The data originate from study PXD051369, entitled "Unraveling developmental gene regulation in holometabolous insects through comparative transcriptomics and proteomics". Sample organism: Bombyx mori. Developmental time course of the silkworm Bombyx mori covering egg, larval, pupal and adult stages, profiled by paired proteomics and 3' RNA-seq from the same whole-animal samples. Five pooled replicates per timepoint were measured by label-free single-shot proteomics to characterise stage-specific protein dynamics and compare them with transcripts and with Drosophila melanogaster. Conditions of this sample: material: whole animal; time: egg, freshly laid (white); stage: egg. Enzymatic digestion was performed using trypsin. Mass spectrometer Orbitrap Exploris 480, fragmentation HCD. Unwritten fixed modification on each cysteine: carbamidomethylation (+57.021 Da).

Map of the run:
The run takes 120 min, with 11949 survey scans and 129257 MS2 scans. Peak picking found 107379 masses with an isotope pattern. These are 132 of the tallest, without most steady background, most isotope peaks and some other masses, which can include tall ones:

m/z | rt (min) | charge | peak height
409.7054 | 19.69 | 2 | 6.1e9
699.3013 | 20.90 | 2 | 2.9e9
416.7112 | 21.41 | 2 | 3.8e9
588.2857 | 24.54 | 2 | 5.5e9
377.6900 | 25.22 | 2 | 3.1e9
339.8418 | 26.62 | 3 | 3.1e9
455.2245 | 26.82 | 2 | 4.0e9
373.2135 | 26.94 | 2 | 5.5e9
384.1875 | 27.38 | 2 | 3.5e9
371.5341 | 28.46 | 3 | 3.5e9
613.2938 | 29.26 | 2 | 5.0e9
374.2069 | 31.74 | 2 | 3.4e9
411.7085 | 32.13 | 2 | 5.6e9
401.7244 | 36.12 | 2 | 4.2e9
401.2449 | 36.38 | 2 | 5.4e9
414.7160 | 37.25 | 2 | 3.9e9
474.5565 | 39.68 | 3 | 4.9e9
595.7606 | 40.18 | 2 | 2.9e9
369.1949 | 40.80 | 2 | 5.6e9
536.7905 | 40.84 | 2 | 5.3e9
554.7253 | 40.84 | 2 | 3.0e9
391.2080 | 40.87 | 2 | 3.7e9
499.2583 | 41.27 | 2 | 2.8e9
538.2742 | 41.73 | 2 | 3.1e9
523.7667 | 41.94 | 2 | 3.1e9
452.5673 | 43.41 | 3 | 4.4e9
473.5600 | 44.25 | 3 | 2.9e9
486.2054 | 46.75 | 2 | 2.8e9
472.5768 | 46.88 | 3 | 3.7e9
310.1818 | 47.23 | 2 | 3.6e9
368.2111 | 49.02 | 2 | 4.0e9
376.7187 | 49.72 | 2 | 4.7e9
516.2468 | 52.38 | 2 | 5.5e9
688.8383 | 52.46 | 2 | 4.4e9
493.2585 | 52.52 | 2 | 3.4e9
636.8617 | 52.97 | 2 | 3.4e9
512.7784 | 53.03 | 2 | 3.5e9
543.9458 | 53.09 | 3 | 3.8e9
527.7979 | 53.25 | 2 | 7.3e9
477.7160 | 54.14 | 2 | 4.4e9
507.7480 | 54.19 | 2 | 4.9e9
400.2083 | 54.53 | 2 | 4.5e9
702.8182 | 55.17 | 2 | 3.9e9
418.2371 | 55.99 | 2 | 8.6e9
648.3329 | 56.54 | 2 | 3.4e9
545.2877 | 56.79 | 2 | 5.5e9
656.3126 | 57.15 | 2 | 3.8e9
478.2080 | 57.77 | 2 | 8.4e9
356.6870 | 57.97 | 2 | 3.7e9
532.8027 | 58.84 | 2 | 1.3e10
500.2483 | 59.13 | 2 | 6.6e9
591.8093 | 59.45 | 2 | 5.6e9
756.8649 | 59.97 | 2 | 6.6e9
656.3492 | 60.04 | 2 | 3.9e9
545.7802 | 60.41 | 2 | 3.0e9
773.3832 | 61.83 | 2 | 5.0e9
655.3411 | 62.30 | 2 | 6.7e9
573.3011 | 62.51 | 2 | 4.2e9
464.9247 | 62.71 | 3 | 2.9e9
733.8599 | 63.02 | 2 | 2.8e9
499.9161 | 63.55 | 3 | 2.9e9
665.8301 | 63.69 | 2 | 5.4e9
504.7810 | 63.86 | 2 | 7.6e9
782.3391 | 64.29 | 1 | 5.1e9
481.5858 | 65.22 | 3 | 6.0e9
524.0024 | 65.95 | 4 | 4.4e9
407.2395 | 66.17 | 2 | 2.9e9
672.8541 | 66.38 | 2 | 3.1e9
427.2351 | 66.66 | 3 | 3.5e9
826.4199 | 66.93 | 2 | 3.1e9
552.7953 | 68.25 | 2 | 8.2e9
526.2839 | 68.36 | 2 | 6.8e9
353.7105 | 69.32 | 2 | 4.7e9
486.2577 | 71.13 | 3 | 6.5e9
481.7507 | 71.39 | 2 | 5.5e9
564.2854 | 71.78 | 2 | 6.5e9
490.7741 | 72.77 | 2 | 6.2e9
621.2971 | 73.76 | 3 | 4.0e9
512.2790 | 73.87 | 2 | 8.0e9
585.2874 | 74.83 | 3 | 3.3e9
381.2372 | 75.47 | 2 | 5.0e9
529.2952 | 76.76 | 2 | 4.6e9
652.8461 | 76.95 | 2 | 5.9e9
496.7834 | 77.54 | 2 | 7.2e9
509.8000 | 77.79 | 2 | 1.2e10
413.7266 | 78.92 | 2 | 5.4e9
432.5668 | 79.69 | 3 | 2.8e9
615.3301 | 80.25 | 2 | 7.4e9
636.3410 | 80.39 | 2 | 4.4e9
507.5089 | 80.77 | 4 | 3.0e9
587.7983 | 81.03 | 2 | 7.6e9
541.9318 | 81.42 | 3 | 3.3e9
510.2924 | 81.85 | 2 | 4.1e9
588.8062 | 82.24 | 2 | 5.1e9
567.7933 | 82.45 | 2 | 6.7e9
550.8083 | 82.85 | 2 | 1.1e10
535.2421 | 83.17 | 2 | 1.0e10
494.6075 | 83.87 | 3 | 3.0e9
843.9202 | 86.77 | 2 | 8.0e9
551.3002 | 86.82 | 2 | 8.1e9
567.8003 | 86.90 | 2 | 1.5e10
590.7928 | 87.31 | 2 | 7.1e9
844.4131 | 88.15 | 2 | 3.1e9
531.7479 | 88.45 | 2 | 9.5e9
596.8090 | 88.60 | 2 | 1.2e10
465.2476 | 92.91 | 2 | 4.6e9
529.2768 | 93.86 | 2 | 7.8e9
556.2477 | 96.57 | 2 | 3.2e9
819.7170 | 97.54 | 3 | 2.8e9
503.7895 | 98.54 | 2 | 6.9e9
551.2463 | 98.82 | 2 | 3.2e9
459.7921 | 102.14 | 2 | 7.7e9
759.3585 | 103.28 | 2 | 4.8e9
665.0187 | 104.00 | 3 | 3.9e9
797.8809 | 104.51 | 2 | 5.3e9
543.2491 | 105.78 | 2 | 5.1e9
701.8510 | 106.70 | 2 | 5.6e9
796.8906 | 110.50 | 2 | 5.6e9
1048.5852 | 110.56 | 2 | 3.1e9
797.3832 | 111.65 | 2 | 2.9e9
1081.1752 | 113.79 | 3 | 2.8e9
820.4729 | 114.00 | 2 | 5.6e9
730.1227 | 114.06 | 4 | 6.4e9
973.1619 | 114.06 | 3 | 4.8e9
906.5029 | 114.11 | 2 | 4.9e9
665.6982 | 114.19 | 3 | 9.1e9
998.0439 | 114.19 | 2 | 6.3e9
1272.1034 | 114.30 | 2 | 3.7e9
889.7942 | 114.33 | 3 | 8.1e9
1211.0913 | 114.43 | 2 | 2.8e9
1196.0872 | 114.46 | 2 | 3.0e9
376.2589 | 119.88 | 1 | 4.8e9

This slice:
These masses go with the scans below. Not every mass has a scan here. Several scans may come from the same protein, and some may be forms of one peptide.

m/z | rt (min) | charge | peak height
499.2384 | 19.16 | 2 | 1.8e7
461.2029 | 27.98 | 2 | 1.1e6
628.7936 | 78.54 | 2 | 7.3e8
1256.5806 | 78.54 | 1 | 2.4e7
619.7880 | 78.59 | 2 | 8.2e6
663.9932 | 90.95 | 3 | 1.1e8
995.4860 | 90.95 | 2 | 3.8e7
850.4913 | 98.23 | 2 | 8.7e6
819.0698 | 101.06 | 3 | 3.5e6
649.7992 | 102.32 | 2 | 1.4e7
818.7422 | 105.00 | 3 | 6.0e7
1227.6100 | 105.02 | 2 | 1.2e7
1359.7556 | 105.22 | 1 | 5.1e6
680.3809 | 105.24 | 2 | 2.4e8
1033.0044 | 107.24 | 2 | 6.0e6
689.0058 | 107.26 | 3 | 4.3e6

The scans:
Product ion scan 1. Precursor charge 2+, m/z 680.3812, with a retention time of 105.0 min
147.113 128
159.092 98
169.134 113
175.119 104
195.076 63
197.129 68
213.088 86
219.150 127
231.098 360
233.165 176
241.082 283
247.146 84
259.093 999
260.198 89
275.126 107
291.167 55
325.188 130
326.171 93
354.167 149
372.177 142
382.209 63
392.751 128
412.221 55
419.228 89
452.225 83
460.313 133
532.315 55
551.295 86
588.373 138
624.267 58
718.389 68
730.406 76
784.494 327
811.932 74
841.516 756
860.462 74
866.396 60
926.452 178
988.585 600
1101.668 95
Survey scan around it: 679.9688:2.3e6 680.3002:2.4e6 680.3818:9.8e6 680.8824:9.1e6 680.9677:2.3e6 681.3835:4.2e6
Peak assignments:
147.113 → y1 +K
260.198 → y2 +L
460.313 → y4 +SI
588.373 → y5 +Q
784.494 → y7 +PV
392.751 → y7^2
841.516 → y8 +G
988.585 → y9 +F
1101.668 → y10 +I
259.093 → b2 +EE
372.177 → b3 +I
241.082 → b2-H2O
354.167 → b3-H2O
231.098 → a2
169.134 → int(PV-CO)
197.129 → int(PV)
325.188 → int(PVQ)
382.209 → int(GPVQ)
412.221 → int(PVQS)
Peptide call: EEIFGPVQSILK
Probability correct: 99%
Alternative assignments: -
Protein: Mitochondrial aldehyde dehydrogenase (692889, Q2F5Y9)

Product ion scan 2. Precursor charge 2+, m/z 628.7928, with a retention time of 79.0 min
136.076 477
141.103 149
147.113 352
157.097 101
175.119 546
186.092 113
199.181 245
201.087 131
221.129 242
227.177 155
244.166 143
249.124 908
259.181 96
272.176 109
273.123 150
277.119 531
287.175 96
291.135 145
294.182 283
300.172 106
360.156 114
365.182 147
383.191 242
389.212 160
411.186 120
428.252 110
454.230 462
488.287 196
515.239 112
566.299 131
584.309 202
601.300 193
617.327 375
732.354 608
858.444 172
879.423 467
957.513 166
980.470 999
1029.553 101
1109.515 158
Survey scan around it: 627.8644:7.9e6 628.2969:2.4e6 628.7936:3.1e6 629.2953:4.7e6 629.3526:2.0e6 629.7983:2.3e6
Peak assignments:
175.119 → y1 +R
389.212 → y3 +VD
488.287 → y4 +V
617.327 → y5 +E
732.354 → y6 +D
879.423 → y7 +F
980.470 → y8 +T
1109.515 → y9 +E
277.119 → b2 +FE
273.123 → y2-NH3
360.156 → b3-H2O
249.124 → a2
Peptide call: FETFDEVVDR
Probability correct: 99%
Alternative assignments: -
Protein: Mitochondrial aldehyde dehydrogenase (692889, Q2F5Y9)

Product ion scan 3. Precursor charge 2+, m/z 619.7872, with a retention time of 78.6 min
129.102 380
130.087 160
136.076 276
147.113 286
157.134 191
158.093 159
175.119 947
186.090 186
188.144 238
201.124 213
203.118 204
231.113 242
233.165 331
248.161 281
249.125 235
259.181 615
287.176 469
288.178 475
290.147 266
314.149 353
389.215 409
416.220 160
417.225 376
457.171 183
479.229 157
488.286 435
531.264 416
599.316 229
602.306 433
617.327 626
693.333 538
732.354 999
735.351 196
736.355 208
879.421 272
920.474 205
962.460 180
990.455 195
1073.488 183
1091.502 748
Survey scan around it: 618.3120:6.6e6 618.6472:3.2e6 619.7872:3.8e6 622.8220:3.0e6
Against scan 2, this peptide measures about 18.01 Da lighter. The peaks in common include that scan's y1, y3, y4, y5, y6 and y7. Shifted by that mass: that scan's y8 to 962.460, y9 to 1091.502.
Peak assignments:
175.119 → y1 +R
290.147 → y2 +D
389.215 → y3 +V
488.286 → y4 +V
617.327 → y5 +E
732.354 → y6 +D
879.421 → y7 +F
962.460 → y8 +T(-h2o)
1091.502 → y9 +E
158.093 → y1-NH3
599.316 → y5-H2O
1073.488 → y9-H2O
249.125 → a2
203.118 → int(T(-h2o)F-CO)
231.113 → int(T(-h2o)F)
Peptide call: FET(-h2o)FDEVVDR
Probability correct: 85%
Alternative assignments: -
Protein: Mitochondrial aldehyde dehydrogenase (692889, Q2F5Y9)

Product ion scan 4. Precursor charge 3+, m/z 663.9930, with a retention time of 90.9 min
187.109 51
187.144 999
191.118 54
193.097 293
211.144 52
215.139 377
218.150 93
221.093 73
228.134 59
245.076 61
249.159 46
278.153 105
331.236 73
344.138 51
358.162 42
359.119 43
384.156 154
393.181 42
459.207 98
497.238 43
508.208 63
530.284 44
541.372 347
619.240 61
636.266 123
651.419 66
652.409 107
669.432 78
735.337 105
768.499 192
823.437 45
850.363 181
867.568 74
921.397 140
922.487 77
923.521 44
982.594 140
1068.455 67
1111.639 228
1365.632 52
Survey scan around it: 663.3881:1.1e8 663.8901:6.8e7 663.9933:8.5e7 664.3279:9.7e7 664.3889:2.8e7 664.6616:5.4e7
Peak assignments:
278.153 → y2 +MK
393.181 → y3 +D
508.208 → y4 +D
636.266 → y5 +Q
735.337 → y6 +V
850.363 → y7 +D
921.397 → y8 +A
1068.455 → y9 +F
1365.632 → y12 +PTV
221.093 → b2 +GY
384.156 → b3 +Y
497.238 → b4 +I
823.437 → b7 +KPT
619.240 → y5-NH3
193.097 → a2
359.119 → int(QDD)
Peptide call: GYYIKPTVFADVQDDMK
Probability correct: 99%
Alternative assignments: -
Protein: Mitochondrial aldehyde dehydrogenase (692889, Q2F5Y9)
Likely co-fragmented peptide: TLEDVVQPIIAK/2 at m/z 663.39, with b2 215.139, y2 218.150, y3 331.236, b4 459.207, y5 541.372, y6 669.432, y7 768.499, y8 867.568, y9 982.594, y10 1111.639

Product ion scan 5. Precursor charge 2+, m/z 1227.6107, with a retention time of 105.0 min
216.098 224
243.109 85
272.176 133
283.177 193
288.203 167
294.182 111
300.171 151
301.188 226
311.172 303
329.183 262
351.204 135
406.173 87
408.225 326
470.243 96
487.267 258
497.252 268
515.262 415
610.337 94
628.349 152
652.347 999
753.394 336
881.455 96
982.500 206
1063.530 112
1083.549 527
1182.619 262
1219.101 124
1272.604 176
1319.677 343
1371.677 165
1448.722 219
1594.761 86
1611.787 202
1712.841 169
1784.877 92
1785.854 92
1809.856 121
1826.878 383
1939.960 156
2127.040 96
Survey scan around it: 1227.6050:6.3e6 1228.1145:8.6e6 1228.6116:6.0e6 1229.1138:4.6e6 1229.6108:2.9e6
Peak assignments:
294.182 → y2 +FK
351.204 → y3 +G
408.225 → y4 +G
652.347 → y6 +PF
753.394 → y7 +T
881.455 → y8 +Q
982.500 → y9 +T
1083.549 → y10 +T
1182.619 → y11 +V
1319.677 → y12 +H
1448.722 → y13 +E
1611.787 → y14 +Y
1712.841 → y15 +T
1826.878 → y16 +N
1939.960 → y17 +I
1063.530 → y18^2 +W
216.098 → b3 +AGS
329.183 → b4 +I
515.262 → b5 +W
628.349 → b6 +I
1272.604 → b11
1371.677 → b12 +V
1594.761 → y14-NH3
1809.856 → y16-NH3
311.172 → b4-H2O
497.252 → b5-H2O
610.337 → b6-H2O
1784.877 → b16-H2O
1785.854 → b16-NH3
301.188 → a4
487.267 → a5
1219.101 → p-NH3^2
272.176 → int(IW-CO)
300.171 → int(IW)
Peptide call: AGSIWINTYEHVTTQTPFGGFK
Probability correct: 99%
Alternative assignments: -
Protein: Mitochondrial aldehyde dehydrogenase (692889, Q2F5Y9)

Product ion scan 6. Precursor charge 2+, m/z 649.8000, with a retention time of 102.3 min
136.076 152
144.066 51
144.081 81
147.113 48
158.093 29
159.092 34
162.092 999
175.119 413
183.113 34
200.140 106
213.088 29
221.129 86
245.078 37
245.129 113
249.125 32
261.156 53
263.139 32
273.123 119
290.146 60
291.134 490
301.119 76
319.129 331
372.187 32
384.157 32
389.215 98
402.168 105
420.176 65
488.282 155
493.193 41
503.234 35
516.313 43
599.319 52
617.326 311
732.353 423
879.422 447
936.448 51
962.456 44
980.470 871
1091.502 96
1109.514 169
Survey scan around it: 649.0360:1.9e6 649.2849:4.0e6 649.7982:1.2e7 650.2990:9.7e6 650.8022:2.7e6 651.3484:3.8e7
Relative to scan 2, the neutral mass is about 42.01 Da heavier. Shared peaks include that scan's y1, y3, y4, y5, y6, y7, y8 and y9. Shifted by that mass: scan 2's b2 to 319.129.
Peak assignments:
175.119 → y1 +R
290.146 → y2 +D
389.215 → y3 +V
488.282 → y4 +V
617.326 → y5 +E
732.353 → y6 +D
879.422 → y7 +F
980.470 → y8 +T
1109.514 → y9 +E
319.129 → b2 +(ac)-FE
420.176 → b3 +T
158.093 → y1-NH3
273.123 → y2-NH3
372.187 → y3-NH3
599.319 → y5-H2O
962.456 → y8-H2O
1091.502 → y9-H2O
301.119 → b2-H2O
402.168 → b3-H2O
162.092 → a1
291.134 → a2
221.129 → int(TF-CO)
245.078 → int(DE)
249.125 → int(TF)
493.193 → int(ETFD)
Peptide call: (ac)-FETFDEVVDR
Probability correct: 85%
Alternative assignments: -
Protein: Mitochondrial aldehyde dehydrogenase (692889, Q2F5Y9)

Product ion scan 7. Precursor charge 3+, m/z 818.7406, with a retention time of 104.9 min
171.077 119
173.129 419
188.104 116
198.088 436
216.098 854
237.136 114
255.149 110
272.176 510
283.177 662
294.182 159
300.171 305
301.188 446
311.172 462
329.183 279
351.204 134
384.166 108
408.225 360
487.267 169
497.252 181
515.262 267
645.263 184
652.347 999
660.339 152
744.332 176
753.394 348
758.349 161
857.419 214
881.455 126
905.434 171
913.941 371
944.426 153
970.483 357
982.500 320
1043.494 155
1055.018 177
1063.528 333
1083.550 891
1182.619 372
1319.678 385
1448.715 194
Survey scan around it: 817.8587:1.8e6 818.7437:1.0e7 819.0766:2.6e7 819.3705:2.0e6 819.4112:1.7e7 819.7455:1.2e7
The same neutral mass as scan 5, at another charge and at about the same time. The peaks in common include scan 5's y7, y8, y9, y10, y11, y12, y13 and y18^2.
Peak assignments:
294.182 → y2 +FK
351.204 → y3 +G
408.225 → y4 +G
652.347 → y6 +PF
753.394 → y7 +T
881.455 → y8 +Q
982.500 → y9 +T
1083.550 → y10 +T
1182.619 → y11 +V
1319.678 → y12 +H
660.339 → y12^2
1448.715 → y13 +E
913.941 → y16^2 +NTY
970.483 → y17^2 +I
1063.528 → y18^2 +W
216.098 → b3 +AGS
329.183 → b4 +I
515.262 → b5 +W
905.434 → y16-NH3^2
1055.018 → y18-NH3^2
198.088 → b3-H2O
311.172 → b4-H2O
497.252 → b5-H2O
188.104 → a3
301.188 → a4
487.267 → a5
237.136 → int(HV)
272.176 → int(IW-CO)
300.171 → int(IW)
Peptide call: AGSIWINTYEHVTTQTPFGGFK
Probability correct: 99%
Alternative assignments: -
Protein: Mitochondrial aldehyde dehydrogenase (692889, Q2F5Y9)

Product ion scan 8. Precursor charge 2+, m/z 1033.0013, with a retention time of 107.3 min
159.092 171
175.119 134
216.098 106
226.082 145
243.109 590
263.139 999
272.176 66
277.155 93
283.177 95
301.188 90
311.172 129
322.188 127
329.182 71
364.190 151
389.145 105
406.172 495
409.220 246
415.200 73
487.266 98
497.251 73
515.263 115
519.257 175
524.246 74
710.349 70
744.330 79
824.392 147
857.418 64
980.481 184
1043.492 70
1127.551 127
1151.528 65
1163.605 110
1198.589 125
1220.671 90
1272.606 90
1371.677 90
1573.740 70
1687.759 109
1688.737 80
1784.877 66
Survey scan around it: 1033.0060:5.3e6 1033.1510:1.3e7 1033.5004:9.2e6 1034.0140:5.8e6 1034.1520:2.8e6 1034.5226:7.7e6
Compared with scan 7, the neutral mass is about 389.21 Da lighter. Shared peaks include scan 7's b3, b4 and b5. Moved by the same mass: that scan's y6 to 263.139 (y2 here), y7 to 364.190 (y3 here).
Peak assignments:
263.139 → y2 +PF
364.190 → y3 +T
216.098 → b3 +AGS
329.182 → b4 +I
515.263 → b5 +W
1272.606 → b11
1371.677 → b12 +V
311.172 → b4-H2O
497.251 → b5-H2O
1784.877 → b16-H2O
301.188 → a4
487.266 → a5
159.092 → immonium W
Peptide call: AGSIWINTYEHVTTQTPF
Probability correct: 90%
Alternative assignments: -
Protein: Mitochondrial aldehyde dehydrogenase (692889, Q2F5Y9)

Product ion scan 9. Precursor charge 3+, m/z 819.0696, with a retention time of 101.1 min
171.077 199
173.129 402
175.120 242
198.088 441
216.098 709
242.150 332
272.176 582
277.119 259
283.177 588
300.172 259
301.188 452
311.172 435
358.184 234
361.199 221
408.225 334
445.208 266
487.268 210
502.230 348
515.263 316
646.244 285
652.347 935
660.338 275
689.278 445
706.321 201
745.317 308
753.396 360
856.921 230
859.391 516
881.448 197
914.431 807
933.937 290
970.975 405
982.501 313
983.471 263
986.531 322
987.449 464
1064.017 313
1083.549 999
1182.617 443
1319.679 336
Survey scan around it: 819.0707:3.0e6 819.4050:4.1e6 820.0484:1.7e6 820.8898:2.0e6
Compared with scan 5, this peptide measures about 0.98 Da heavier. Shared peaks include scan 5's y4, y6, y7, y8, y9, y10, y11 and y12. Shifted by that mass, divided by the ion's charge: scan 5's y18^2 to 1064.017.
Peak assignments:
408.225 → y4
652.347 → y6 +PF
753.396 → y7 +T
881.448 → y8 +Q
982.501 → y9 +T
1083.549 → y10 +T
1182.617 → y11 +V
1319.679 → y12 +H
660.338 → y12^2
856.921 → y15^2 +TYE
914.431 → y16^2 +N(deam)
970.975 → y17^2 +I
1064.017 → y18^2 +W
216.098 → b3 +AGS
515.263 → b5 +IW
198.088 → b3-H2O
311.172 → b4-H2O
487.268 → a5
272.176 → int(IW-CO)
300.172 → int(IW)
Peptide call: AGSIWIN(deam)TYEHVTTQTPFGGFK
Probability correct: 98%
Alternative assignments: -
Protein: Mitochondrial aldehyde dehydrogenase (692889, Q2F5Y9)

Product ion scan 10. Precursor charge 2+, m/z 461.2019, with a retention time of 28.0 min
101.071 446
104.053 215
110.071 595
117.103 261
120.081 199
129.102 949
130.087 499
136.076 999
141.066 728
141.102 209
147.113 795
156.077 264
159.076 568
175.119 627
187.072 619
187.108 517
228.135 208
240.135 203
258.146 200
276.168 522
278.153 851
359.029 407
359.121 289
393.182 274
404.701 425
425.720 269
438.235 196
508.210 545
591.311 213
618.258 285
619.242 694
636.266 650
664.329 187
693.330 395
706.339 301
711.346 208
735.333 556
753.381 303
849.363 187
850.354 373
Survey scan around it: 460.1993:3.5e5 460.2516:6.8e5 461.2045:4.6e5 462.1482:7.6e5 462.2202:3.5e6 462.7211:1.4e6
Compared with scan 4, the neutral mass is about 1068.57 Da lighter. The peaks in common include that scan's y2, y3, y4, y5, y6 and y7.
Peak assignments:
147.113 → y1 +K
278.153 → y2 +M
393.182 → y3 +D
508.210 → y4 +D
636.266 → y5 +Q
735.333 → y6 +V
850.354 → y7 +D
187.072 → b2 +AD
129.102 → y1-H2O
130.087 → y1-NH3
618.258 → y5-H2O
619.242 → y5-NH3
159.076 → a2
258.146 → a3
228.135 → int(VQ)
359.121 → int(QDD)
101.071 → immonium Q
104.053 → immonium M
Peptide call: ADVQDDMK
Probability correct: 99%
Alternative assignments: -
Protein: Mitochondrial aldehyde dehydrogenase (692889, Q2F5Y9)

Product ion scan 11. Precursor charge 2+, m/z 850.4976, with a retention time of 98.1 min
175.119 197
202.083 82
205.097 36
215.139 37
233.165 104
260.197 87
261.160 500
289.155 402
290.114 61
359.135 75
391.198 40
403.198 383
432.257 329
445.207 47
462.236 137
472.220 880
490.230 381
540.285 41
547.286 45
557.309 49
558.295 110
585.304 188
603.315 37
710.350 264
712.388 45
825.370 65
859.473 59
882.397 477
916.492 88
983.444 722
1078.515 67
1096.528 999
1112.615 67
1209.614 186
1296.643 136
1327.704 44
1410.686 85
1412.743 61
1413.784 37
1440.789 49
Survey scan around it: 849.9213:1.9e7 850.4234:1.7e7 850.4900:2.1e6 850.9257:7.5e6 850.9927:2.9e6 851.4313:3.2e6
Peak assignments:
260.197 → y2 +LK
859.473 → b7
916.492 → b8 +G
1112.615 → b10 +PV
1327.704 → b12 +QS
1440.789 → b13 +I
Peptide call: IAREEIFGPVQSILK
Probability correct: 90%
Alternative assignments: -
Protein: Mitochondrial aldehyde dehydrogenase (692889, Q2F5Y9)

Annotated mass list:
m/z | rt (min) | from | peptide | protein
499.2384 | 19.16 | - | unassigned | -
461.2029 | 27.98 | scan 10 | ADVQDDMK | Mitochondrial aldehyde dehydrogenase (Q2F5Y9)
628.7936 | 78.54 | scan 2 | FETFDEVVDR | Mitochondrial aldehyde dehydrogenase (Q2F5Y9)
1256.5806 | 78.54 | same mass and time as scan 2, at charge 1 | FETFDEVVDR | Mitochondrial aldehyde dehydrogenase (Q2F5Y9)
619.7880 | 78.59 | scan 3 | FET(-h2o)FDEVVDR | Mitochondrial aldehyde dehydrogenase (Q2F5Y9)
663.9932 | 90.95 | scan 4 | GYYIKPTVFADVQDDMK | Mitochondrial aldehyde dehydrogenase (Q2F5Y9)
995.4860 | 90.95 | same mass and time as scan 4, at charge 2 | GYYIKPTVFADVQDDMK | Mitochondrial aldehyde dehydrogenase (Q2F5Y9)
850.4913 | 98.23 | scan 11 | IAREEIFGPVQSILK | Mitochondrial aldehyde dehydrogenase (Q2F5Y9)
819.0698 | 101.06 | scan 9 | AGSIWIN(deam)TYEHVTTQTPFGGFK | Mitochondrial aldehyde dehydrogenase (Q2F5Y9)
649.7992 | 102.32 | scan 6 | (ac)-FETFDEVVDR | Mitochondrial aldehyde dehydrogenase (Q2F5Y9)
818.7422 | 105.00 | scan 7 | AGSIWINTYEHVTTQTPFGGFK | Mitochondrial aldehyde dehydrogenase (Q2F5Y9)
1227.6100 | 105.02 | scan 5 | AGSIWINTYEHVTTQTPFGGFK | Mitochondrial aldehyde dehydrogenase (Q2F5Y9)
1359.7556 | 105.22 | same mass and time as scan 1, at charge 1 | EEIFGPVQSILK | Mitochondrial aldehyde dehydrogenase (Q2F5Y9)
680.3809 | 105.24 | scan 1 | EEIFGPVQSILK | Mitochondrial aldehyde dehydrogenase (Q2F5Y9)
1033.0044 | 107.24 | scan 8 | AGSIWINTYEHVTTQTPF | Mitochondrial aldehyde dehydrogenase (Q2F5Y9)
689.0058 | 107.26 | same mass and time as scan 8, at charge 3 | AGSIWINTYEHVTTQTPF | Mitochondrial aldehyde dehydrogenase (Q2F5Y9)

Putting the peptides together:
- Scans 1, 2, 3, 4, 5, 6, 7, 8, 9, 10 and 11: 7 peptides of Mitochondrial aldehyde dehydrogenase (692889, Q2F5Y9). These scans cover residues 365-406 and 435-456 of its 488 residues.